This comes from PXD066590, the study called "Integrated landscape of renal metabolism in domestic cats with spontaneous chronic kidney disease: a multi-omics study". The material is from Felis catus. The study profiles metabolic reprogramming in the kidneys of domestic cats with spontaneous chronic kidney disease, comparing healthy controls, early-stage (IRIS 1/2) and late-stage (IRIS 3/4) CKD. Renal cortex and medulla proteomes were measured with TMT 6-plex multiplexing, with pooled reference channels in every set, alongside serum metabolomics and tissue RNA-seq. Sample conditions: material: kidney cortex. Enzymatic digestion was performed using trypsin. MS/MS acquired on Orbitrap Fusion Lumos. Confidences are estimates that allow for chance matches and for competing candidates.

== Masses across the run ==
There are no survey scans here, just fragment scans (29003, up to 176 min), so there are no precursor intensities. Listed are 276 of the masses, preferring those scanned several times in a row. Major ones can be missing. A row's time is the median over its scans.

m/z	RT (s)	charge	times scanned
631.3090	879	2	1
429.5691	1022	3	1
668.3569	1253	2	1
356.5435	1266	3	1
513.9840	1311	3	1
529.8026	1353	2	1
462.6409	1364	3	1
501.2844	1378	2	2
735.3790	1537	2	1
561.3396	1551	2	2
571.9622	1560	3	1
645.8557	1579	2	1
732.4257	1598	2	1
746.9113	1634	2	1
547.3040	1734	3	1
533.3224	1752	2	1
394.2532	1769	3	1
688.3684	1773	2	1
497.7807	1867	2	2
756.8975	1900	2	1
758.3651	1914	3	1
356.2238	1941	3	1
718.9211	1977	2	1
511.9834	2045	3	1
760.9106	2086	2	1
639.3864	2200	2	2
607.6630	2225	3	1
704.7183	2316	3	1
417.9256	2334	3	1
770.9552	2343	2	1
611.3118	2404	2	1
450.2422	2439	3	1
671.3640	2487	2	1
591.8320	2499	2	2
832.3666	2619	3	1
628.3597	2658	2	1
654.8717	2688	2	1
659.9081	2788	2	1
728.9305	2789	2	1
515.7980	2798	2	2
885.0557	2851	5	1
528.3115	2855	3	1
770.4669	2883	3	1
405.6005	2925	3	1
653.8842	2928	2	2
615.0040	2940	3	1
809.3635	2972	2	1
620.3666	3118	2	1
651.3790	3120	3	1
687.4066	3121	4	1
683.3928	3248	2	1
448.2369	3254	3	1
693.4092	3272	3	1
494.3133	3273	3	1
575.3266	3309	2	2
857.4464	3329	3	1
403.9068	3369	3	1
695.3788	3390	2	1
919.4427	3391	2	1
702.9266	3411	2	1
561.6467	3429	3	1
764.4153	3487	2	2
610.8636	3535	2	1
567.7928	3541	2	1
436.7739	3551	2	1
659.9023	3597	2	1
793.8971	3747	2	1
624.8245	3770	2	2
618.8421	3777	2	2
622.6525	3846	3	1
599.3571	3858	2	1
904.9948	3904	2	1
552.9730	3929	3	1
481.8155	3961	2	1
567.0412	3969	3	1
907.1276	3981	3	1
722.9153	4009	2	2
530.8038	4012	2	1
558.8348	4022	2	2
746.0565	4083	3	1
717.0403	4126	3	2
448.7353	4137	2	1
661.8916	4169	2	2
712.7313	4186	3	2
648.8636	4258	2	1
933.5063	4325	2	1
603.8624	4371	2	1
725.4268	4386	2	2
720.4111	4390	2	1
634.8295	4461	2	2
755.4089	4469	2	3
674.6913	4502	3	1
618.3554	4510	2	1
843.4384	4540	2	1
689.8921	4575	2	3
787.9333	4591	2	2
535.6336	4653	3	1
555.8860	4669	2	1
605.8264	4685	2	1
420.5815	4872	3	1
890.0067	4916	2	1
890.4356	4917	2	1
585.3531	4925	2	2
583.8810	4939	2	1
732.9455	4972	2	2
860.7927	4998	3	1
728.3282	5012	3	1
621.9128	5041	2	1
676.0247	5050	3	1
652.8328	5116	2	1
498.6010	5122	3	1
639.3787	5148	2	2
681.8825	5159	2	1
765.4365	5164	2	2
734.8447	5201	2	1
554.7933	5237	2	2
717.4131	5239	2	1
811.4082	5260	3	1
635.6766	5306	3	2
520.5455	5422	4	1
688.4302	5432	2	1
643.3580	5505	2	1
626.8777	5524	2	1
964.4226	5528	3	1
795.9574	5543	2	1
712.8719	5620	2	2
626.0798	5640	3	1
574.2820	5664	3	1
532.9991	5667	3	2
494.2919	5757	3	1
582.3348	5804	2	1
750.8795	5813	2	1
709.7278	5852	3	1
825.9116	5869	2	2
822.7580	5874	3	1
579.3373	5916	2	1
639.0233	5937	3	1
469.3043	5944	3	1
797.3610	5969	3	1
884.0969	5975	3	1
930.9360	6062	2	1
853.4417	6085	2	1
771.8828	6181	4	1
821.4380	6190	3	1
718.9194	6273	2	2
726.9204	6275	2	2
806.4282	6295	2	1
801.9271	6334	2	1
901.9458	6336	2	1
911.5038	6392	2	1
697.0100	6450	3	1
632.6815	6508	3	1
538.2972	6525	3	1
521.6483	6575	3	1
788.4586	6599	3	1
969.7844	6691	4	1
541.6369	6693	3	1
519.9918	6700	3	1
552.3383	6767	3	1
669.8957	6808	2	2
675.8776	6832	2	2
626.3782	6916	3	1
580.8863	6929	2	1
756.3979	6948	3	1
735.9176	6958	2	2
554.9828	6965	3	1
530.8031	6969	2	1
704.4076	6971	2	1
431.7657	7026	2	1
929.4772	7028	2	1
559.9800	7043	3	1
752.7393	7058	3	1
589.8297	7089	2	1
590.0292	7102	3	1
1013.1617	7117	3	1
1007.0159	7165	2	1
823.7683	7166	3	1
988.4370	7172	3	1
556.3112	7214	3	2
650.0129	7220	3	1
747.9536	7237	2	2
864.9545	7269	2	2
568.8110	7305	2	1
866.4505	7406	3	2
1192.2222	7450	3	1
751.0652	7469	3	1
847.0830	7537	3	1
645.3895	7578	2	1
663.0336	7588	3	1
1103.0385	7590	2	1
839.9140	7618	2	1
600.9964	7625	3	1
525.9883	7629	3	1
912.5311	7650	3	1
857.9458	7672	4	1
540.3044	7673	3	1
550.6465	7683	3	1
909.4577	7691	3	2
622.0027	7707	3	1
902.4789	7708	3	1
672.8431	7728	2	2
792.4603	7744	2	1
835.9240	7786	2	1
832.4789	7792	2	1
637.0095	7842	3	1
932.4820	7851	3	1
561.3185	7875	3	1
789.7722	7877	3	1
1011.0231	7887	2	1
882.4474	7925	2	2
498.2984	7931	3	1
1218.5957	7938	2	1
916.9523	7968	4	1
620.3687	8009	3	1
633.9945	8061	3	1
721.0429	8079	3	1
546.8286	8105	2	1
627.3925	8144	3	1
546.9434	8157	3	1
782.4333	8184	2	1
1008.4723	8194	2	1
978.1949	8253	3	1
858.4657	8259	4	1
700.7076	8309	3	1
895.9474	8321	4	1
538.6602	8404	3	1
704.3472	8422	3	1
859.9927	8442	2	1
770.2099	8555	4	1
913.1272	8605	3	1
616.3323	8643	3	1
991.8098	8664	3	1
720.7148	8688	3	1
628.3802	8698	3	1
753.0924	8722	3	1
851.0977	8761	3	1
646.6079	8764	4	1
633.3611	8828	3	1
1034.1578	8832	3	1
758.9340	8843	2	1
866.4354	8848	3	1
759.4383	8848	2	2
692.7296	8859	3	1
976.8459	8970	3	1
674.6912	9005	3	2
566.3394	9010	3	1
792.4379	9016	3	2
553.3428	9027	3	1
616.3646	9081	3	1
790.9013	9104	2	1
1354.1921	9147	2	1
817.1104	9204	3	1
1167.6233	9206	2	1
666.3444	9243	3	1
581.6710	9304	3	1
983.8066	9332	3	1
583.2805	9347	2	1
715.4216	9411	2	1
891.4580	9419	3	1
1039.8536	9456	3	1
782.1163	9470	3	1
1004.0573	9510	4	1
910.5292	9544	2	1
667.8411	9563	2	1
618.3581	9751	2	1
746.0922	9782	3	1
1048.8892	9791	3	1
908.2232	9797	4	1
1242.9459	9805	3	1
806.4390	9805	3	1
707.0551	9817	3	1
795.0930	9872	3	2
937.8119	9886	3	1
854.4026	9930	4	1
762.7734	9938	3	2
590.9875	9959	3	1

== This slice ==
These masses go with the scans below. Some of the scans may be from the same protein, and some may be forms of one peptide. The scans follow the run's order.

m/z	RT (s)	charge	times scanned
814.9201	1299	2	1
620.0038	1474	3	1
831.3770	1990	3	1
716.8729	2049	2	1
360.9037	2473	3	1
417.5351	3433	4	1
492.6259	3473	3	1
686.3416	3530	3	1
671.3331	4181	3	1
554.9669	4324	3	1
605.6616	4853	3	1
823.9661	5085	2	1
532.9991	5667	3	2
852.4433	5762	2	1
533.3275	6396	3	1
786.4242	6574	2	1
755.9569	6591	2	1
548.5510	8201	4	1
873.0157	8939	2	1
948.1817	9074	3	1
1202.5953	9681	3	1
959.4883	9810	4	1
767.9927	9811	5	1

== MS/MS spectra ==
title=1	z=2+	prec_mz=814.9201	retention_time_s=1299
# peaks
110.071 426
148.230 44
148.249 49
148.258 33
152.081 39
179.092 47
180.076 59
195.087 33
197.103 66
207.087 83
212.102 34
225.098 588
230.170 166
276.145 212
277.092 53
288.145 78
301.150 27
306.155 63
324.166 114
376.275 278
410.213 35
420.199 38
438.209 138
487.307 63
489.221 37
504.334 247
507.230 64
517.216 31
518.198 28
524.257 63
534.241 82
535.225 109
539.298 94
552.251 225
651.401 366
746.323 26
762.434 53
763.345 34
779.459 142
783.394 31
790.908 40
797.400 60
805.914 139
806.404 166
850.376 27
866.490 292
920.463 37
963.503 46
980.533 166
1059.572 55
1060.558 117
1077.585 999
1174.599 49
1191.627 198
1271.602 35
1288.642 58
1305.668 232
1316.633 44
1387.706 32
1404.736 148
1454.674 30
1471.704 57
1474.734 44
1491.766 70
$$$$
Peak identities:
- y1 +K[TMT6plex], 376.275
- y2 +Q, 504.334
- y3 +F, 651.401
- y4 +Q, 779.459
- y5 +S, 866.490
- y6 +N, 980.533
- y7 +P, 1077.585
- y7²⁺, 539.298
- y8 +N, 1191.627
- y9 +N, 1305.668
- y10 +V, 1404.736
- y11 +S, 1491.766
- b2 +HS, 225.098
- b3 +V, 324.166
- b4 +N, 438.209
- b5 +N, 552.251
- b7 +PN, 763.345
- b8 +S, 850.376
- y2-NH3, 487.307
- y4-NH3, 762.434
- y6-NH3, 963.503
- y7-H2O, 1059.572
- y7-NH3, 1060.558
- y8-NH3, 1174.599
- y9-NH3, 1288.642
- y10-NH3, 1387.706
- y11-NH3, 1474.734
- b2-H2O, 207.087
- b3-H2O, 306.155
- b4-H2O, 420.199
- b5-H2O, 534.241
- b5-NH3, 535.225
- b7-NH3, 746.323
- a2, 197.103
- a4, 410.213
- a5, 524.257
- parent-H2O²⁺, 805.914
- parent-NH3²⁺, 806.404
- internal NP, 212.102
- internal SVN, 301.150
- immonium H, 110.071
- intact tag, 230.170
Leading candidate: HSVNNPNSQFQK[TMT6plex] (prob. 0.99)
From: Sterol carrier protein 2 (SCP2, A0ABI7ZBT2)

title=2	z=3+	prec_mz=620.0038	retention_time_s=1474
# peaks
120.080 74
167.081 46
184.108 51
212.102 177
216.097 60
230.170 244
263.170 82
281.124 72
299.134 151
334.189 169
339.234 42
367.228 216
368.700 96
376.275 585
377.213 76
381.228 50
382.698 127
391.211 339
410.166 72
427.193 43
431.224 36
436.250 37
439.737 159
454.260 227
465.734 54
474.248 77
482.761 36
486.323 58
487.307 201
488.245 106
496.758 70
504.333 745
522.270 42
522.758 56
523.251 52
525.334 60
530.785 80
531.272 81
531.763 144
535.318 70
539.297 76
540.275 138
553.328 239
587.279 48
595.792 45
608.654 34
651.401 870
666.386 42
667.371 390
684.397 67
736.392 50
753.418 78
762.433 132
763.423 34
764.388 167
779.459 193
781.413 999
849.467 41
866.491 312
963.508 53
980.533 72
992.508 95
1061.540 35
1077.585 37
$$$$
Compared with scan 1, the neutral mass is about 229.16 Da heavier. The peaks in common include that scan's y1, y2, y3, y4, y5, y6, y7 and y7²⁺. Shifted by that mass: that scan's b2 to 454.260, b3 to 553.328, b4 to 667.371, b5 to 781.413, b7 to 992.508.
Peak identities:
- y1 +K[TMT6plex], 376.275
- y2 +Q, 504.333
- y3 +F, 651.401
- y4 +Q, 779.459
- y5 +S, 866.491
- y6 +N, 980.533
- y7 +P, 1077.585
- y7²⁺, 539.297
- b1 +[TMT6plex]-H, 367.228
- b2 +S, 454.260
- b3 +V, 553.328
- b4 +N, 667.371
- b4²⁺, 334.189
- b5 +N, 781.413
- b5²⁺, 391.211
- b6²⁺ +P, 439.737
- b7 +N, 992.508
- b7²⁺, 496.758
- b8²⁺ +S, 540.275
- y2-H2O, 486.323
- y2-NH3, 487.307
- y4-NH3, 762.433
- y5-NH3, 849.467
- y6-NH3, 963.508
- y7-NH3²⁺, 530.785
- b2-H2O, 436.250
- b3-H2O, 535.318
- b5-NH3, 764.388
- b5-NH3²⁺, 382.698
- b6-NH3²⁺, 431.224
- b7-NH3²⁺, 488.245
- b8-H2O, 1061.540
- b8-H2O²⁺, 531.272
- b8-NH3²⁺, 531.763
- b9-NH3²⁺, 595.792
- a1, 339.234
- a3, 525.334
- a5, 753.418
- internal NP-CO, 184.108
- internal NP, 212.102
- internal SQ, 216.097
- internal PNS-H2O, 281.124
- internal PNS, 299.134
- internal PNSQ, 427.193
- immonium F, 120.080
- intact tag, 230.170
Leading candidate: [TMT6plex]-HSVNNPNSQFQK[TMT6plex] (prob. 0.99)
From: Sterol carrier protein 2 (SCP2, A0ABI7ZBT2)

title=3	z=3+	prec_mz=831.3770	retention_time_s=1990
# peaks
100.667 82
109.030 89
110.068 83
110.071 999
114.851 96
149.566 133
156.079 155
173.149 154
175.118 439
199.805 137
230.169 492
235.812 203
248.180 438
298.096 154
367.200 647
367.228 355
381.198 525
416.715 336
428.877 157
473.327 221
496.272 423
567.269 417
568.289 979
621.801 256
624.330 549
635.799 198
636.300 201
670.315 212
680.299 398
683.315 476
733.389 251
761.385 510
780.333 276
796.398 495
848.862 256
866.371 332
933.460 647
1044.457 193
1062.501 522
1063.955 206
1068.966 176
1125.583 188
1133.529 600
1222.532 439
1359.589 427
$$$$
Peak identities:
- y1 +R, 175.118
- y4 +YVM, 568.289
- y5 +D, 683.315
- y6 +L, 796.398
- y7 +H, 933.460
- y8 +E, 1062.501
- y9 +C[Carbamidomethyl], 1222.532
- y10 +H, 1359.589
- y10²⁺, 680.299
- y13²⁺ +AWD, 866.371
- b1 +[TMT6plex]-H, 367.228
- b2 +E, 496.272
- b3 +Q, 624.330
- b4 +H, 761.385
- b4²⁺, 381.198
- b5²⁺ +A, 416.715
- b7 +WD, 1133.529
- b7²⁺, 567.269
- b8²⁺ +H, 635.799
- b10²⁺ +C[Carbamidomethyl]E, 780.333
- b11²⁺ +H, 848.862
- b14²⁺ +LDY, 1044.457
- a4, 733.389
- internal HC[Carbamidomethyl], 298.096
- immonium H, 110.071
- intact tag, 230.169
- b8²⁺ 13C, 636.300
Leading candidate: [TMT6plex]-HEQHAWDHC[Carbamidomethyl]EHLDYVMR (prob. 0.99)
From: NADH dehydrogenase [ubiquinone] 1 beta subcomplex subunit 7 (NDUFB7, A0ABI8AS26)

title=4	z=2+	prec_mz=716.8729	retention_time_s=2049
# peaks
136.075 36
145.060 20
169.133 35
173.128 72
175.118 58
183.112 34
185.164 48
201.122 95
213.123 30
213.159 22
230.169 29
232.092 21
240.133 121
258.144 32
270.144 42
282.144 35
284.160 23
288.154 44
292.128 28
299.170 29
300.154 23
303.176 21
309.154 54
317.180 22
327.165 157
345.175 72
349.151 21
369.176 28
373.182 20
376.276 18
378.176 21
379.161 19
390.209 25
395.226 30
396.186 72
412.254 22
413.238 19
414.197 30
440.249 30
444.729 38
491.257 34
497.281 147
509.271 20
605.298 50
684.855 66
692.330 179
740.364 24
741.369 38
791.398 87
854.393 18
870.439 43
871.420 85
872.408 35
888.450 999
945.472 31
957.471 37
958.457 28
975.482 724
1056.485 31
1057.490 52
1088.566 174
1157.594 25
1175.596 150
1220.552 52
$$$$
Peak identities:
- y1 +R, 175.118
- y2 +Q, 303.176
- y3 +S, 390.209
- y4 +T, 491.257
- y5 +N, 605.298
- y6 +S, 692.330
- y7 +V, 791.398
- y8 +P, 888.450
- y8²⁺, 444.729
- y9 +S, 975.482
- y10 +L, 1088.566
- y11 +S, 1175.596
- b2 +GS, 145.060
- b3 +L, 258.144
- b4 +S, 345.175
- y3-NH3, 373.182
- y8-H2O, 870.439
- y8-NH3, 871.420
- y9-H2O, 957.471
- y9-NH3, 958.457
- y11-H2O, 1157.594
- b3-H2O, 240.133
- b4-H2O, 327.165
- b5-H2O, 440.249
- a4, 317.180
- internal SL-CO, 173.128
- internal SL-H2O, 183.112
- internal SL, 201.122
- internal SLS-H2O, 270.144
- internal SPV, 284.160
- internal SLS, 288.154
Leading candidate: GSLSLSPVSNTSQR (prob. 0.99)
From: Sterol carrier protein 2 (SCP2, A0ABI7ZBT2)

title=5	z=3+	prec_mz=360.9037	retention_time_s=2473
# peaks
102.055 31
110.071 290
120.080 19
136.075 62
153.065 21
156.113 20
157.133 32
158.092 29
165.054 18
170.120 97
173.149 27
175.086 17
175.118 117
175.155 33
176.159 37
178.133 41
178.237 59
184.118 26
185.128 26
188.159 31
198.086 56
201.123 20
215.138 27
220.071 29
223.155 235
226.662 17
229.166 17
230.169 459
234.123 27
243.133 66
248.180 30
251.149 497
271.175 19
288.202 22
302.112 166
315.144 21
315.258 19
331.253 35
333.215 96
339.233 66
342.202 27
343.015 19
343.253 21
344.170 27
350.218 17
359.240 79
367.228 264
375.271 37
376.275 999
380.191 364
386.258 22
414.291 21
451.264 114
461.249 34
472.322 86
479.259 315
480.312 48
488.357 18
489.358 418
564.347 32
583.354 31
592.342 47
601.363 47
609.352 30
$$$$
Peak identities:
- y1 +K[TMT6plex], 376.275
- y2 +I, 489.358
- y6²⁺, 472.322
- b2 +HL, 251.149
- b3 +E, 380.191
- b4 +V, 479.259
- b5 +L, 592.342
- b4-H2O, 461.249
- a2, 223.155
- a4, 451.264
- a5, 564.347
- internal LE-CO, 215.138
- internal LE, 243.133
- internal LEV, 342.202
- immonium E, 102.055
- immonium H, 110.071
- intact tag, 230.169
Leading candidate: HLEVLIK[TMT6plex] (prob. 0.99)
From: Sterol carrier protein 2 (SCP2, A0ABI7ZBT2)

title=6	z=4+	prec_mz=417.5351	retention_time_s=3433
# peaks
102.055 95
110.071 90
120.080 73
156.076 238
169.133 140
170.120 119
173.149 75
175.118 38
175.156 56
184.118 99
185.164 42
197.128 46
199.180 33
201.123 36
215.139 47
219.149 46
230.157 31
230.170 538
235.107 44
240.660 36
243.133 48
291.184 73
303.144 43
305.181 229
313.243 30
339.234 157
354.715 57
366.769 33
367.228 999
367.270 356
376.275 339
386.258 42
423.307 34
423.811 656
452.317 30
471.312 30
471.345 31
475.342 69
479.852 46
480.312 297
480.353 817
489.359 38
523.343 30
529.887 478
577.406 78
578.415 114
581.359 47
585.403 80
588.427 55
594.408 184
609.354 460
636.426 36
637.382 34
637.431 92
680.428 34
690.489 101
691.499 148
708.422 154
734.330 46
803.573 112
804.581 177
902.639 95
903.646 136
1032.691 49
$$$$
Peak identities:
- y1 +K[TMT6plex], 376.275
- y2²⁺ +K[TMT6plex], 367.270
- y3²⁺ +I, 423.811
- y4²⁺ +L, 480.353
- y5²⁺ +V, 529.887
- y6²⁺ +E, 594.408
- b1 +[TMT6plex]-H, 367.228
- b1²⁺, 184.118
- b2 +L, 480.312
- b2²⁺, 240.660
- b3 +E, 609.354
- b3²⁺, 305.181
- b4 +V, 708.422
- b4²⁺, 354.715
- y6-H2O²⁺, 585.403
- a1, 339.234
- a2, 452.317
- a3, 581.359
- a4, 680.428
- internal LE-CO, 215.139
- internal LE, 243.133
- internal IK[TMT6plex], 471.345
- immonium E, 102.055
- immonium H, 110.071
- intact tag, 230.170
Leading candidate: [TMT6plex]-HLEVLIK[TMT6plex]K[TMT6plex] (prob. 0.99)
From: Sterol carrier protein 2 (SCP2, A0ABI7ZBT2)

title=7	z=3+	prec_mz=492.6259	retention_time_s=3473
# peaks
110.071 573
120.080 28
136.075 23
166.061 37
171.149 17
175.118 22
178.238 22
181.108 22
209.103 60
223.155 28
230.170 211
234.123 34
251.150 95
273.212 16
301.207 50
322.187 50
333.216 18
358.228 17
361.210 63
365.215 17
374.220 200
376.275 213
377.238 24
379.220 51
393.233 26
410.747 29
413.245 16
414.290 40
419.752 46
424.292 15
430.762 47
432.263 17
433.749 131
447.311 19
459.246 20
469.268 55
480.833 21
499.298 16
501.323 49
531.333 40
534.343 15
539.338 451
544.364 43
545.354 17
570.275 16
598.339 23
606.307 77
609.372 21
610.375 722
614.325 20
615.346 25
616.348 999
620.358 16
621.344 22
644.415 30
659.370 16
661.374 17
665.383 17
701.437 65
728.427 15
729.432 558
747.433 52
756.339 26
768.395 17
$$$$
Peak identities:
- y1 +K[TMT6plex], 376.275
- y2 +Y, 539.338
- y3 +A, 610.375
- y4 +H, 747.433
- y4²⁺, 374.220
- y5²⁺ +L, 430.762
- b1 +[TMT6plex]-A, 301.207
- b2 +L, 414.290
- b3 +S, 501.323
- b4 +D, 616.348
- b5 +L, 729.432
- b6²⁺ +H, 433.749
- b7²⁺ +A, 469.268
- b4-H2O, 598.339
- a1, 273.212
- a5, 701.437
- internal HA-CO, 181.108
- internal HA, 209.103
- internal LH-CO, 223.155
- internal LH, 251.150
- internal LHA, 322.187
- immonium H, 110.071
- immonium Y, 136.075
- intact tag, 230.170
Leading candidate: [TMT6plex]-ALSDLHAYK[TMT6plex] (prob. 0.99)
From: Hemoglobin subunit alpha (HBA, P07405) (or a close relative)

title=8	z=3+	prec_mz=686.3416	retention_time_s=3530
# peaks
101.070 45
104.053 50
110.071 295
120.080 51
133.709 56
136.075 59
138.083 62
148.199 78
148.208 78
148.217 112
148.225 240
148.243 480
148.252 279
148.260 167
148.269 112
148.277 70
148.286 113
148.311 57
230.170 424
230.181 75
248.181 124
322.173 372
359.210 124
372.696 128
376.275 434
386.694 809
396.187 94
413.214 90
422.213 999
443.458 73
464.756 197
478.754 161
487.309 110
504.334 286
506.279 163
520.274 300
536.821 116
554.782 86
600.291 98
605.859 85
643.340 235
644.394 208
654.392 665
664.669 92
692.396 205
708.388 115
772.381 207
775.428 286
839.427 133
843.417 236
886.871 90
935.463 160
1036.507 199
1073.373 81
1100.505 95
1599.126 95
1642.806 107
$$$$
Peak identities: no ion series assigned
Leading candidate: no confident match

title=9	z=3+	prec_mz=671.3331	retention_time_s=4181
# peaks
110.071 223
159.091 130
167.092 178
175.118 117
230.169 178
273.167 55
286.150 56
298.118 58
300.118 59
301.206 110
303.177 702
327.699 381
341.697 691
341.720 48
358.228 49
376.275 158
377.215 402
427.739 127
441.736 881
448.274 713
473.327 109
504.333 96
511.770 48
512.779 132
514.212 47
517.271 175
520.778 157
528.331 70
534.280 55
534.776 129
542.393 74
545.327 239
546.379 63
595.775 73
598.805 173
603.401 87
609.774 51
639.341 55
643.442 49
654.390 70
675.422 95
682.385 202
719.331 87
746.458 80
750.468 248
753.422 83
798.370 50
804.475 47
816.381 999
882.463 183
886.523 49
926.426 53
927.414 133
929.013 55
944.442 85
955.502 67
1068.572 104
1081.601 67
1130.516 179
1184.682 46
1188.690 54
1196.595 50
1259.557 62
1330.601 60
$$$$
Peak identities:
- y1 +R, 175.118
- y2 +Q, 303.177
- y4 +VD, 517.271
- y6 +SD, 719.331
- y7 +P, 816.381
- y8 +Q, 944.442
- y9 +W, 1130.516
- y10 +E, 1259.557
- y11 +A, 1330.601
- b1 +[TMT6plex]-A, 301.206
- b2 +F, 448.274
- b3 +P, 545.327
- b4 +H, 682.385
- b4²⁺, 341.697
- b5 +A, 753.422
- b5²⁺, 377.215
- b6 +E, 882.463
- b6²⁺, 441.736
- b7²⁺ +W, 534.776
- b8 +Q, 1196.595
- b8²⁺, 598.805
- y2-NH3, 286.150
- y7-H2O, 798.370
- y8-H2O, 926.426
- y8-NH3, 927.414
- a4, 654.390
- internal PSD, 300.118
- internal PSDVD, 514.212
- immonium H, 110.071
- immonium W, 159.091
- intact tag, 230.169
Leading candidate: [TMT6plex]-AFPHAEWQPSDVDQR (prob. 0.99)
From: Methyltransferase-like 26 (METTL26, A0ABI7WLE2)

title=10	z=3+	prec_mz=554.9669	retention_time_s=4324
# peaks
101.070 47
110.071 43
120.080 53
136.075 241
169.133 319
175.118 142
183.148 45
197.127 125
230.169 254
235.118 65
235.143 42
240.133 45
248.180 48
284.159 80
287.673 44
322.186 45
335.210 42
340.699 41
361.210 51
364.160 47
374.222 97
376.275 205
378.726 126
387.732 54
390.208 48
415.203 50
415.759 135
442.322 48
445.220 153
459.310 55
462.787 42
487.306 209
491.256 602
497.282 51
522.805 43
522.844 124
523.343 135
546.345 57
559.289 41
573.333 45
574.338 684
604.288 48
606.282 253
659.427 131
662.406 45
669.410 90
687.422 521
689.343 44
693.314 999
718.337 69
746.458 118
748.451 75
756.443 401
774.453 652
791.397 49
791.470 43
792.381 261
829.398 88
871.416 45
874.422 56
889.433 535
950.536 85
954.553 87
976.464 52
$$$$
Relative to scan 4, this peptide measures about 230.15 Da heavier. Recurring here: that scan's y1, y3 and y4.
Peak identities:
- y1 +R, 175.118
- y3 +SQ, 390.208
- y4 +T, 491.256
- y5 +N[Deamidated], 606.282
- y6 +S, 693.314
- y7 +V, 792.381
- y8 +P, 889.433
- y8²⁺, 445.220
- y9 +S, 976.464
- b2 +[TMT6plex]-GS, 374.222
- b3 +L, 487.306
- b4 +S, 574.338
- b5 +L, 687.422
- b6 +S, 774.453
- y8-H2O, 871.416
- b5-H2O, 669.410
- b6-H2O, 756.443
- a3, 459.310
- a4, 546.345
- a5, 659.427
- a6, 746.458
- internal PV-CO, 169.133
- internal PV, 197.127
- internal SPV, 284.159
- immonium Q, 101.070
- intact tag, 230.169
Leading candidate: [TMT6plex]-GSLSLSPVSN[Deamidated]TSQR (prob. 0.99)
From: Sterol carrier protein 2 (SCP2, A0ABI7ZBT2)

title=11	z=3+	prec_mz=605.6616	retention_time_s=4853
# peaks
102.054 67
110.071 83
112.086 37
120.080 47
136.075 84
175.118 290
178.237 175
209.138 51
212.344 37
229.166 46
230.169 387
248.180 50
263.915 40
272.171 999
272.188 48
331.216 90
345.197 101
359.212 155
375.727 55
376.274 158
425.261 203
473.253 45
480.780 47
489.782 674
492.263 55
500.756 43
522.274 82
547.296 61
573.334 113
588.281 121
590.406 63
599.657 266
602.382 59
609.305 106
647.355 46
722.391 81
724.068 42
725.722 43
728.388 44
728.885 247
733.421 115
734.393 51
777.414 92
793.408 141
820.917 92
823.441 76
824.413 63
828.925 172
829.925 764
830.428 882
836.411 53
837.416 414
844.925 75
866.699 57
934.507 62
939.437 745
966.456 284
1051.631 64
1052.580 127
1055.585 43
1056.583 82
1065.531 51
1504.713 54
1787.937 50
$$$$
Peak identities:
- y1 +R, 175.118
- y4²⁺ +MK[TMT6plex]S, 375.727
- y5²⁺ +V, 425.261
- y6²⁺ +E, 489.782
- y7²⁺ +D, 547.296
- y9²⁺ +SL, 647.355
- y10²⁺ +Y, 728.885
- b1 +[TMT6plex]-E, 359.212
- b2 +Y, 522.274
- b3 +S, 609.305
- b4 +L, 722.391
- b5 +D, 837.416
- b6 +E, 966.456
- b7 +V, 1065.531
- b9²⁺ +MK[TMT6plex], 777.414
- y3-NH3, 602.382
- y4-NH3, 733.421
- y6-H2O²⁺, 480.780
- a1, 331.216
- parent-H2O³⁺, 599.657
- immonium E, 102.054
- immonium R-NH3, 112.086
- immonium Y, 136.075
- intact tag, 230.169
Leading candidate: [TMT6plex]-EYSLDEVMK[TMT6plex]SR (prob. 0.99)
From: Sterol carrier protein 2 (SCP2, A0ABI7ZBT2)

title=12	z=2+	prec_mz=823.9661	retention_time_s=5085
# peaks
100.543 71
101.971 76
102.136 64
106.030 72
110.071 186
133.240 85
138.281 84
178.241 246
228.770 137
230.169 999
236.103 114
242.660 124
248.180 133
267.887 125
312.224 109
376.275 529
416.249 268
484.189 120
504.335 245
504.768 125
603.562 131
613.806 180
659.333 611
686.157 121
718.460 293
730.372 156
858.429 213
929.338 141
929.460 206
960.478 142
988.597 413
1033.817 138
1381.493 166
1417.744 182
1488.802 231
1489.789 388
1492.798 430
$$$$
Peak identities:
- y1 +K[TMT6plex], 376.275
- y2 +Q, 504.335
- y4 +TL, 718.460
- y7 +AQA, 988.597
- b1 +[TMT6plex]-W, 416.249
- b3 +QD, 659.333
- b4 +A, 730.372
- b5 +Q, 858.429
- b6 +A, 929.460
- intact tag, 230.169
Leading candidate: [TMT6plex]-WQDAQATLQK[TMT6plex] (prob. 0.99)
From: Sorting nexin-1 (SNX1, A0ABI8A4Z1)

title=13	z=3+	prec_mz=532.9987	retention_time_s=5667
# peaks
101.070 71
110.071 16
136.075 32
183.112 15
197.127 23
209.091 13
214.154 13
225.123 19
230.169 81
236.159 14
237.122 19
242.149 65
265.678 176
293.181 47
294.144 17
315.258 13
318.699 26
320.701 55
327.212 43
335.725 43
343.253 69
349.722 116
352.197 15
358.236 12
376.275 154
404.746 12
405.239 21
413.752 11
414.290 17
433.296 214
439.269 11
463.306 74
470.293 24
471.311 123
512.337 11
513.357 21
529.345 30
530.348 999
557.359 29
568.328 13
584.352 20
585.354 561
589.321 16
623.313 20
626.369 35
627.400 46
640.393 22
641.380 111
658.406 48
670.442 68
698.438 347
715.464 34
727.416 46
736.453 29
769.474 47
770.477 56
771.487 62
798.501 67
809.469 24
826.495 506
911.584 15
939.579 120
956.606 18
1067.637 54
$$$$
Peak identities:
- y1 +K[TMT6plex], 376.275
- y2 +G, 433.296
- y3 +P, 530.348
- y3²⁺, 265.678
- y4 +Q, 658.406
- y5 +L, 771.487
- b1 +[TMT6plex]-L, 343.253
- b2 +Q, 471.311
- b3 +N, 585.354
- b4 +L, 698.438
- b5 +Q, 826.495
- b6 +L, 939.579
- b7 +Q, 1067.637
- y3-H2O, 512.337
- y4-H2O, 640.393
- y4-NH3, 641.380
- b3-NH3, 568.328
- b5-NH3, 809.469
- a1, 315.258
- a3, 557.359
- a4, 670.442
- a5, 798.501
- a6, 911.584
- internal LQ-CO, 214.154
- internal LQ, 242.149
- immonium Q, 101.070
- intact tag, 230.169
Leading candidate: [TMT6plex]-LQNLQLQPGK[TMT6plex] (prob. 0.99)
From: Sterol carrier protein 2 (SCP2, A0ABI7ZBT2)

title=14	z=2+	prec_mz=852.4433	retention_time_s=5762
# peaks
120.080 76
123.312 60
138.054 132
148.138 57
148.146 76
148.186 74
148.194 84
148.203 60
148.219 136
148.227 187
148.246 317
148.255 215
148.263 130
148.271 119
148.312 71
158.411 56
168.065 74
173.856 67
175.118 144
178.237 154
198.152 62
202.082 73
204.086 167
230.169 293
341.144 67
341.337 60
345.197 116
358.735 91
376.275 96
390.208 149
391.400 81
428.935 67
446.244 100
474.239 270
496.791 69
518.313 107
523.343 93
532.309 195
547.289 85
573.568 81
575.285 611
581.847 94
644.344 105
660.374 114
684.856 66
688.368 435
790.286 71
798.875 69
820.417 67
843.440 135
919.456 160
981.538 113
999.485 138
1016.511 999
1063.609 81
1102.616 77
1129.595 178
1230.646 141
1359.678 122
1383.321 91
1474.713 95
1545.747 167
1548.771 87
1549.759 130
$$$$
Peak identities:
- y1 +R, 175.118
- y3 +QS, 390.208
- y8, 919.456
- y9 +P, 1016.511
- y10 +L, 1129.595
- y11 +T, 1230.646
- y12 +E, 1359.678
- b1 +[TMT6plex]-D, 345.197
- b2 +E, 474.239
- b3 +T, 575.285
- b4 +L, 688.368
- b7 +PPV, 981.538
- y9-NH3, 999.485
- a2, 446.244
- a3, 547.289
- a4, 660.374
- parent-H2O²⁺, 843.440
- immonium F, 120.080
- intact tag, 230.169
Leading candidate: [TMT6plex]-DETLPPVGFEQSR (prob. 0.99)
From: Acyl-CoA thioesterase 2 (LOC101092274, A0ABI8A1C5)

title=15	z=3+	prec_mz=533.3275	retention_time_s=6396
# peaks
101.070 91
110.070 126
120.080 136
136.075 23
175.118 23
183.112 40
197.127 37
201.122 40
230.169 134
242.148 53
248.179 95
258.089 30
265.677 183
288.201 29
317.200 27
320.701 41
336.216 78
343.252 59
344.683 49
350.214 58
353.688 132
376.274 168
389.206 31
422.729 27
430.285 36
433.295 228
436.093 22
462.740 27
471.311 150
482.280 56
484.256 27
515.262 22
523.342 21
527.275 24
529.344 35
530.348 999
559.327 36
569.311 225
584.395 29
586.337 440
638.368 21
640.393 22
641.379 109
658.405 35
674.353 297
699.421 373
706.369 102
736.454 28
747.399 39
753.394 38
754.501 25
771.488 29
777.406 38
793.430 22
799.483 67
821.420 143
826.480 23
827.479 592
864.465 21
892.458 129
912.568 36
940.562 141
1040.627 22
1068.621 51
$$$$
Relative to scan 13, the neutral mass is about 0.99 Da heavier. Recurring here: that scan's b1, b2, y1, y2, y3, y3²⁺, y4 and y5. Moved by the same mass: that scan's b3 to 586.337, b4 to 699.421, b5 to 827.479, b6 to 940.562, b7 to 1068.621.
Peak identities:
- y1 +K[TMT6plex], 376.274
- y2 +G, 433.295
- y3 +P, 530.348
- y3²⁺, 265.677
- y4 +Q, 658.405
- y5 +L, 771.488
- b1 +[TMT6plex]-L, 343.252
- b2 +Q, 471.311
- b3 +N[Deamidated], 586.337
- b4 +L, 699.421
- b5 +Q, 827.479
- b6 +L, 940.562
- b7 +Q, 1068.621
- y4-H2O, 640.393
- y4-NH3, 641.379
- b3-NH3, 569.311
- a6, 912.568
- a7, 1040.627
- parent²⁺, 799.483
- internal LQ, 242.148
- immonium Q, 101.070
- intact tag, 230.169
Leading candidate: [TMT6plex]-LQN[Deamidated]LQLQPGK[TMT6plex] (prob. 0.99)
From: Sterol carrier protein 2 (SCP2, A0ABI7ZBT2)

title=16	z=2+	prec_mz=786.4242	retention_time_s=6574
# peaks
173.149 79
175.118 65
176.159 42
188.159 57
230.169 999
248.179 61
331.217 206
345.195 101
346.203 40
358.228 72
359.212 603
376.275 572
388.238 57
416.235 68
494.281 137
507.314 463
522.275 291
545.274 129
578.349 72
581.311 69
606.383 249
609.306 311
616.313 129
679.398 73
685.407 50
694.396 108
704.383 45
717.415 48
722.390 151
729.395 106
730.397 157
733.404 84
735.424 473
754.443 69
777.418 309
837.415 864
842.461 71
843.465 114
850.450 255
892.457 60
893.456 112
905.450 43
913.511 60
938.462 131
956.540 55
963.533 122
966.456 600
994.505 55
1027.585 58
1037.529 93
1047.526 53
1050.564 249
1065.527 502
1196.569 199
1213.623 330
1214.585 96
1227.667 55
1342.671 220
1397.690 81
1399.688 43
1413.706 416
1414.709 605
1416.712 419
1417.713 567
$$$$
Against scan 11, this peptide measures about 243.13 Da lighter. Recurring here: that scan's b1, b2, b3, b4, b5, b6 and b7.
Peak identities:
- y1 +K[TMT6plex], 376.275
- y2 +M, 507.314
- y3 +V, 606.383
- y4 +E, 735.424
- y5 +D, 850.450
- y6 +L, 963.533
- y7 +S, 1050.564
- y8 +Y, 1213.623
- b1 +[TMT6plex]-E, 359.212
- b2 +Y, 522.275
- b3 +S, 609.306
- b4 +L, 722.390
- b5 +D, 837.415
- b6 +E, 966.456
- b7 +V, 1065.527
- b8 +M, 1196.569
- y4-H2O, 717.415
- b4-H2O, 704.383
- a1, 331.217
- a2, 494.281
- a3, 581.311
- a4, 694.396
- a6, 938.462
- a7, 1037.529
- parent-H2O²⁺, 777.418
- intact tag, 230.169
Leading candidate: [TMT6plex]-EYSLDEVMK[TMT6plex] (prob. 0.99)
From: Sterol carrier protein 2 (SCP2, A0ABI7ZBT2)

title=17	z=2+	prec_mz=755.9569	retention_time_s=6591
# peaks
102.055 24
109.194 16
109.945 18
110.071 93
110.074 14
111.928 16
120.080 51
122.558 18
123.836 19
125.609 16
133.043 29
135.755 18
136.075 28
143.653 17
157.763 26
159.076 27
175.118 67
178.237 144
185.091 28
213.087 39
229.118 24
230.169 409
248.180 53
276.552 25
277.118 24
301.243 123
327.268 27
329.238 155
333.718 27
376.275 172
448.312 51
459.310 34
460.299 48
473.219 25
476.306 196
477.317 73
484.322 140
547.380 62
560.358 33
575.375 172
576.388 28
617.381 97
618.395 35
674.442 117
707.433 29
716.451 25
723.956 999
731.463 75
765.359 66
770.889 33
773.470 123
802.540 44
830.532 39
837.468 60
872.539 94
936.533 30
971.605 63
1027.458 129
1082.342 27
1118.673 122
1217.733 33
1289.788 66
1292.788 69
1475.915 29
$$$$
Peak identities:
- y1 +K[TMT6plex], 376.275
- y2 +T, 477.317
- y6, 837.468
- y7 +V, 936.533
- b1 +[TMT6plex]-V, 329.238
- b2 +F, 476.306
- b3 +V, 575.375
- b4 +V, 674.442
- b5 +G, 731.463
- b6 +V, 830.532
- y2-H2O, 459.310
- y2-NH3, 460.299
- y3-CH4SO, 560.358
- y4-CH4SO, 617.381
- y5-CH4SO, 716.451
- y6-CH4SO, 773.470
- y7-CH4SO, 872.539
- y8-CH4SO, 971.605
- y9-CH4SO, 1118.673
- a1, 301.243
- a2, 448.312
- a3, 547.380
- a6, 802.540
- parent-CH4SO²⁺, 723.956
- immonium F, 120.080
- intact tag, 230.169
Leading candidate: [TMT6plex]-VFVVGVGM[Oxidation]TK[TMT6plex] (prob. 0.99)
From: Sterol carrier protein 2 (SCP2, A0ABI7ZBT2)

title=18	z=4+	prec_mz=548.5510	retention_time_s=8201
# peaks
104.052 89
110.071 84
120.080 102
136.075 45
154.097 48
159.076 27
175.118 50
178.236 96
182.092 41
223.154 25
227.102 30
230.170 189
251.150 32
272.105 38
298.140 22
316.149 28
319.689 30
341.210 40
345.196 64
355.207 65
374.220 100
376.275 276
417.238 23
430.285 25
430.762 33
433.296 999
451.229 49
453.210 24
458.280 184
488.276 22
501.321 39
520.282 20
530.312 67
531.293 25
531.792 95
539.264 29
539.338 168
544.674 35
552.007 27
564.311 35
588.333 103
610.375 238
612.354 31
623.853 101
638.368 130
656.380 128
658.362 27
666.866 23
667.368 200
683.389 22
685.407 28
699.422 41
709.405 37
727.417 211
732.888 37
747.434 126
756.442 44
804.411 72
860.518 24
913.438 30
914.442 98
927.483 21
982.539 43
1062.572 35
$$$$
Compared with scan 7, this peptide measures about 715.32 Da heavier. Recurring here: scan 7's y1, y2, y3, y4, y4²⁺ and y5²⁺.
Peak identities:
- y1 +K[TMT6plex], 376.275
- y2 +Y, 539.338
- y3 +A, 610.375
- y4 +H, 747.434
- y4²⁺, 374.220
- y5 +L, 860.518
- y5²⁺, 430.762
- y6²⁺ +D, 488.276
- y7 +S, 1062.572
- y7²⁺, 531.792
- y8²⁺ +L, 588.333
- y9²⁺ +A, 623.853
- y10²⁺ +S, 667.368
- y11²⁺ +M, 732.888
- b1 +[TMT6plex]-D, 345.196
- b2 +L, 458.280
- b4 +PT, 656.380
- b5 +A, 727.417
- y10-H2O²⁺, 658.362
- b4-H2O, 638.368
- b5-H2O, 709.405
- b7-H2O, 927.483
- a2, 430.285
- a5, 699.422
- internal SA, 159.076
- internal LH-CO, 223.154
- internal LH, 251.150
- internal LSD-H2O, 298.140
- internal LSD, 316.149
- internal SDLH, 453.210
- immonium M, 104.052
- immonium H, 110.071
- immonium Y, 136.075
- intact tag, 230.170
Leading candidate: [TMT6plex]-DLPTAMSALSDLHAYK[TMT6plex] (prob. 0.99)
From: Hemoglobin subunit alpha (HBA, P07405) (or a close relative)

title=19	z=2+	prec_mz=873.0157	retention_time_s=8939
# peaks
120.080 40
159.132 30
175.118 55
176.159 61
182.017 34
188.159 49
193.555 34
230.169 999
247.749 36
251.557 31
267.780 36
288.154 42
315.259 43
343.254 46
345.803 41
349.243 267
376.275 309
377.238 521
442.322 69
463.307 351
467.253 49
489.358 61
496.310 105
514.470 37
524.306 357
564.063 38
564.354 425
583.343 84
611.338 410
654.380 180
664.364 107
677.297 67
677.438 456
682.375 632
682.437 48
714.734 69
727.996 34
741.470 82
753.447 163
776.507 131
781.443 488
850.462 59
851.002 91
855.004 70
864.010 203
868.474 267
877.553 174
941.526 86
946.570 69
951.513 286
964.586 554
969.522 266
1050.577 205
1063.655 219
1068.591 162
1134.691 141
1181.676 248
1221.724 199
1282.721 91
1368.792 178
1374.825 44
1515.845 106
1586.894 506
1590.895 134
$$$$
Peak identities:
- y1 +K[TMT6plex], 376.275
- y2 +S, 463.307
- y3 +T, 564.354
- y4 +L, 677.438
- y5 +V, 776.507
- y6 +T, 877.553
- y7 +S, 964.586
- y8 +V, 1063.655
- y9 +A, 1134.691
- y10 +S, 1221.724
- y11 +F, 1368.792
- b1 +[TMT6plex]-F, 377.238
- b2 +F, 524.306
- b3 +S, 611.338
- b4 +A, 682.375
- b5 +V, 781.443
- b6 +S, 868.474
- b7 +T, 969.522
- b8 +V, 1068.591
- b9 +L, 1181.676
- b10 +T, 1282.721
- y7-H2O, 946.570
- b4-H2O, 664.364
- b6-H2O, 850.462
- b7-H2O, 951.513
- b8-H2O, 1050.577
- a1, 349.243
- a2, 496.310
- a3, 583.343
- a4, 654.380
- a5, 753.447
- a7, 941.526
- parent-H2O²⁺, 864.010
- internal VST, 288.154
- immonium F, 120.080
- intact tag, 230.169
Leading candidate: [TMT6plex]-FFSAVSTVLTSK[TMT6plex] (prob. 0.99)
From: Hemoglobin subunit alpha (HBA, P07405) (or a close relative)

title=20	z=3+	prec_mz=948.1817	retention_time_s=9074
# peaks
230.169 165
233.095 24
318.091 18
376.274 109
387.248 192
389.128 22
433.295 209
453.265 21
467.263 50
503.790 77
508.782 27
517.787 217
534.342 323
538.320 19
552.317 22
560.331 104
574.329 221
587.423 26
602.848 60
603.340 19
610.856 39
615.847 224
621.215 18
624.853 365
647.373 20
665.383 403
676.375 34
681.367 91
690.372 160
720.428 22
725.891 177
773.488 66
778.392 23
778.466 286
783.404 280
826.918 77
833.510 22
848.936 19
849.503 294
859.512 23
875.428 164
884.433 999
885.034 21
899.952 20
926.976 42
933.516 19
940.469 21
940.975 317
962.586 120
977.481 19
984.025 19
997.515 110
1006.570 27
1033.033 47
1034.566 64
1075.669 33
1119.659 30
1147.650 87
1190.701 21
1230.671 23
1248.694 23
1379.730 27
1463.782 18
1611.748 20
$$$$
Peak identities:
- y1 +K[TMT6plex], 376.274
- y2 +G, 433.295
- y3 +T, 534.342
- y4 +M, 665.383
- y5 +L, 778.466
- y6 +A, 849.503
- y7 +L, 962.586
- y8 +L, 1075.669
- y9 +D, 1190.701
- y12 +ADS, 1463.782
- b1 +[TMT6plex]-K[TMT6plex], 587.423
- b3 +AD, 773.488
- b3²⁺, 387.248
- b4 +C[Carbamidomethyl], 933.516
- b4²⁺, 467.263
- b5 +T, 1034.566
- b5²⁺, 517.787
- b6 +I, 1147.650
- b6²⁺, 574.329
- b7 +T, 1248.694
- b7²⁺, 624.853
- b8 +M, 1379.730
- b8²⁺, 690.372
- b9²⁺ +A, 725.891
- b10²⁺ +D, 783.404
- b11²⁺ +S, 826.918
- b12²⁺ +D, 884.433
- b13²⁺ +L, 940.975
- b14²⁺ +L, 997.515
- b15²⁺ +A, 1033.033
- y4-H2O, 647.373
- b5-H2O²⁺, 508.782
- b7-H2O²⁺, 615.847
- b8-H2O²⁺, 681.367
- b12-H2O²⁺, 875.428
- a5, 1006.570
- a6, 1119.659
- internal TM, 233.095
- internal DSD, 318.091
- internal ADSD, 389.128
- intact tag, 230.169
Leading candidate: [TMT6plex]-K[TMT6plex]ADC[Carbamidomethyl]TITMADSDLLALMTGK[TMT6plex] (prob. 0.99)
From: Sterol carrier protein 2 (SCP2, A0ABI7ZBT2)

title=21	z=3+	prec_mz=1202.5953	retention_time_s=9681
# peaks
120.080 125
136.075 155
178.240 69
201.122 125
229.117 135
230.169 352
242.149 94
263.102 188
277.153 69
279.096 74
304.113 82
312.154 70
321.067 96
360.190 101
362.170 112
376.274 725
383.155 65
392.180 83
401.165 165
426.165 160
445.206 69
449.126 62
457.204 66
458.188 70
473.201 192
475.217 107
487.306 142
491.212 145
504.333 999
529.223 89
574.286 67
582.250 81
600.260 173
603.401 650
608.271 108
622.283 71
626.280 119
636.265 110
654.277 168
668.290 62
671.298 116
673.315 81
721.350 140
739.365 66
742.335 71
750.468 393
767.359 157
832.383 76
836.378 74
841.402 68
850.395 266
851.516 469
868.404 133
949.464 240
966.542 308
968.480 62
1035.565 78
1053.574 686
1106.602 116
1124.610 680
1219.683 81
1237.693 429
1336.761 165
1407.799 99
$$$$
Peak identities:
- y1 +K[TMT6plex], 376.274
- y2 +Q, 504.333
- y3 +V, 603.401
- y4 +F, 750.468
- y5 +T, 851.516
- y6 +D, 966.542
- y7 +S, 1053.574
- y8 +A, 1124.610
- y9 +L, 1237.693
- y10 +V, 1336.761
- y11 +A, 1407.799
- b2 +EV, 229.117
- b4 +FD, 491.212
- b5 +Y, 654.277
- b6 +L, 767.359
- b7 +T, 868.404
- y2-NH3, 487.306
- y7-H2O, 1035.565
- y8-H2O, 1106.602
- y9-H2O, 1219.683
- b4-H2O, 473.201
- b5-H2O, 636.265
- b7-H2O, 850.395
- b8-H2O, 949.464
- a2, 201.122
- a5, 626.280
- a6, 739.365
- internal LQ, 242.149
- internal FD, 263.102
- internal YL, 277.153
- internal DY, 279.096
- internal TSD, 304.113
- internal C[Carbamidomethyl]C[Carbamidomethyl], 321.067
- internal VFD, 362.170
- internal DYL, 392.180
- internal PTSD, 401.165
- internal FDY, 426.165
- internal QC[Carbamidomethyl]C[Carbamidomethyl], 449.126
- internal PTSDG, 458.188
- internal PTSDGA, 529.223
- immonium F, 120.080
- immonium Y, 136.075
- intact tag, 230.169
Leading candidate: EVFDYLTVLQC[Carbamidomethyl]C[Carbamidomethyl]PTSDGAAAAVLASDTFVQK[TMT6plex] (prob. 0.99)
From: Sterol carrier protein 2 (SCP2, A0ABI7ZBT2)

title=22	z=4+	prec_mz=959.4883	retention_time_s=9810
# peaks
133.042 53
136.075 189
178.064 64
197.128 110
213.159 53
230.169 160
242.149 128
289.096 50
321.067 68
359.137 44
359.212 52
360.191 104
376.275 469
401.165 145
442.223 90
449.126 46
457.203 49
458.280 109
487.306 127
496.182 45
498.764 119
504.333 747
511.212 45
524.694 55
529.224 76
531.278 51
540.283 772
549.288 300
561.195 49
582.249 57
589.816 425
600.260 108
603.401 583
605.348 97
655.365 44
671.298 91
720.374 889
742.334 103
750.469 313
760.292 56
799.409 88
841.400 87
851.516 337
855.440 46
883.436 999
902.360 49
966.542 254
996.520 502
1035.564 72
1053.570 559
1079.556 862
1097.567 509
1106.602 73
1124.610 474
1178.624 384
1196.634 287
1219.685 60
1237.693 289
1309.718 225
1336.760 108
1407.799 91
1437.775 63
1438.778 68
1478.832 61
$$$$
Against scan 21, this peptide measures about 229.16 Da heavier. Shared peaks include that scan's y4, y5, y6, y7, y8, y9, y10 and y11. Shifted by that mass: that scan's b2 to 458.280, b4 to 720.374, b5 to 883.436, b6 to 996.520, b7 to 1097.567.
Peak identities:
- y1 +K[TMT6plex], 376.275
- y2 +Q, 504.333
- y3 +V, 603.401
- y4 +F, 750.469
- y5 +T, 851.516
- y6 +D, 966.542
- y7 +S, 1053.570
- y8 +A, 1124.610
- y9 +L, 1237.693
- y10 +V, 1336.760
- y11 +A, 1407.799
- y12 +A, 1478.832
- b1 +[TMT6plex]-E, 359.212
- b2 +V, 458.280
- b3 +F, 605.348
- b4 +D, 720.374
- b5 +Y, 883.436
- b6 +L, 996.520
- b7 +T, 1097.567
- b8 +V, 1196.634
- b9 +L, 1309.718
- b10 +Q, 1437.775
- y2-NH3, 487.306
- y7-H2O, 1035.564
- y8-H2O, 1106.602
- y9-H2O, 1219.685
- b7-H2O, 1079.556
- b8-H2O, 1178.624
- a5, 855.440
- internal VL, 213.159
- internal LQ, 242.149
- internal QC[Carbamidomethyl], 289.096
- internal C[Carbamidomethyl]C[Carbamidomethyl], 321.067
- internal C[Carbamidomethyl]PT, 359.137
- internal PTSD, 401.165
- internal QC[Carbamidomethyl]C[Carbamidomethyl], 449.126
- internal PTSDGA, 529.224
- immonium C(cam), 133.042
- immonium Y, 136.075
- intact tag, 230.169
- b10 13C, 1438.778
Leading candidate: [TMT6plex]-EVFDYLTVLQC[Carbamidomethyl]C[Carbamidomethyl]PTSDGAAAAVLASDTFVQK[TMT6plex] (prob. 0.99)
From: Sterol carrier protein 2 (SCP2, A0ABI7ZBT2)

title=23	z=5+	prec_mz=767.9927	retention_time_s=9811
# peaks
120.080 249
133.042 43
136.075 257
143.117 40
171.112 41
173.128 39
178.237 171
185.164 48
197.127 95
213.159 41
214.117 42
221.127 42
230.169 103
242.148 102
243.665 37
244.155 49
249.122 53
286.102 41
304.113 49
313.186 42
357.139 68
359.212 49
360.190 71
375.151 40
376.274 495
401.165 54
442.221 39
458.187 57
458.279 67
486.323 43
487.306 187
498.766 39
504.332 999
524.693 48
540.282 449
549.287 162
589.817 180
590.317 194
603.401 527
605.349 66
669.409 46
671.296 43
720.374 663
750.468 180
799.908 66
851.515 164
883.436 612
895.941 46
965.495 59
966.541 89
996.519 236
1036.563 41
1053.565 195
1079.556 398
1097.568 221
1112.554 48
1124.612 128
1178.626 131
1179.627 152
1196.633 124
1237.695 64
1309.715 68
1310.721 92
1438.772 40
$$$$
Peak identities:
- y1 +K[TMT6plex], 376.274
- y2 +Q, 504.332
- y3 +V, 603.401
- y4 +F, 750.468
- y5 +T, 851.515
- y6 +D, 966.541
- y7 +S, 1053.565
- y8 +A, 1124.612
- y9 +L, 1237.695
- b1 +[TMT6plex]-E, 359.212
- b2 +V, 458.279
- b3 +F, 605.349
- b4 +D, 720.374
- b5 +Y, 883.436
- b6 +L, 996.519
- b7 +T, 1097.568
- b8 +V, 1196.633
- b9 +L, 1309.715
- y2-H2O, 486.323
- y2-NH3, 487.306
- y2-NH3²⁺, 244.155
- b7-H2O, 1079.556
- b8-H2O, 1178.626
- internal AV-CO, 143.117
- internal AV, 171.112
- internal VL-CO, 185.164
- internal VL, 213.159
- internal AAA, 214.117
- internal TF-CO, 221.127
- internal LQ, 242.148
- internal TF, 249.122
- internal TSD-H2O, 286.102
- internal TSD, 304.113
- internal AAAV, 313.186
- internal ASDT, 375.151
- internal PTSD, 401.165
- internal PTSDG, 458.187
- immonium F, 120.080
- immonium C(cam), 133.042
- immonium Y, 136.075
- intact tag, 230.169
- b8-H2O 13C, 1179.627
- b9 13C, 1310.721
Leading candidate: [TMT6plex]-EVFDYLTVLQC[Carbamidomethyl]C[Carbamidomethyl]PTSDGAAAAVLASDTFVQK[TMT6plex] isolated at M+1 (prob. 0.95)
From: Sterol carrier protein 2 (SCP2, A0ABI7ZBT2)

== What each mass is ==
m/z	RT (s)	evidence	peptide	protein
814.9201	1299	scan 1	HSVNNPNSQFQK[TMT6plex]	SCP2
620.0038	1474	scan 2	[TMT6plex]-HSVNNPNSQFQK[TMT6plex]	SCP2
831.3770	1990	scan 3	[TMT6plex]-HEQHAWDHC[Carbamidomethyl]EHLDYVMR	NDUFB7
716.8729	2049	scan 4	GSLSLSPVSNTSQR	SCP2
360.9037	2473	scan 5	HLEVLIK[TMT6plex]	SCP2
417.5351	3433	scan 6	[TMT6plex]-HLEVLIK[TMT6plex]K[TMT6plex]	SCP2
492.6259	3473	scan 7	[TMT6plex]-ALSDLHAYK[TMT6plex]	HBA (or a close relative)
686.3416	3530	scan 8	not assigned	-
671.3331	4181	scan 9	[TMT6plex]-AFPHAEWQPSDVDQR	METTL26
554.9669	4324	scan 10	[TMT6plex]-GSLSLSPVSN[Deamidated]TSQR	SCP2
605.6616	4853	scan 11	[TMT6plex]-EYSLDEVMK[TMT6plex]SR	SCP2
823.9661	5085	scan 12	[TMT6plex]-WQDAQATLQK[TMT6plex]	SNX1
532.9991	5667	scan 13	[TMT6plex]-LQNLQLQPGK[TMT6plex]	SCP2
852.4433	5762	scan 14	[TMT6plex]-DETLPPVGFEQSR	Acyl-CoA thioesterase 2 (A0ABI8A1C5)
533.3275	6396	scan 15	[TMT6plex]-LQN[Deamidated]LQLQPGK[TMT6plex]	SCP2
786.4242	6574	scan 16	[TMT6plex]-EYSLDEVMK[TMT6plex]	SCP2
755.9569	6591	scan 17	[TMT6plex]-VFVVGVGM[Oxidation]TK[TMT6plex]	SCP2
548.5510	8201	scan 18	[TMT6plex]-DLPTAMSALSDLHAYK[TMT6plex]	HBA (or a close relative)
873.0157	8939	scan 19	[TMT6plex]-FFSAVSTVLTSK[TMT6plex]	HBA (or a close relative)
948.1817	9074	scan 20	[TMT6plex]-K[TMT6plex]ADC[Carbamidomethyl]TITMADSDLLALMTGK[TMT6plex]	SCP2
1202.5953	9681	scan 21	EVFDYLTVLQC[Carbamidomethyl]C[Carbamidomethyl]PTSDGAAAAVLASDTFVQK[TMT6plex]	SCP2
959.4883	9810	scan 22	[TMT6plex]-EVFDYLTVLQC[Carbamidomethyl]C[Carbamidomethyl]PTSDGAAAAVLASDTFVQK[TMT6plex]	SCP2
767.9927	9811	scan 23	[TMT6plex]-EVFDYLTVLQC[Carbamidomethyl]C[Carbamidomethyl]PTSDGAAAAVLASDTFVQK[TMT6plex] isolated at M+1	SCP2

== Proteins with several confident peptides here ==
- Scans 1, 2, 4, 5, 6, 10, 11, 13, 15, 16, 17, 20, 21, 22 and 23: 10 peptides of Sterol carrier protein 2 (SCP2, A0ABI7ZBT2). These scans cover residues 14-23, 141-154, 161-168, 209-262, 507-526 and 550-559 of its 562 residues.
- Scans 7, 18 and 19: 3 peptides of Hemoglobin subunit alpha (HBA, P07405). These scans cover residues 75-90 and 128-139 of its 141 residues.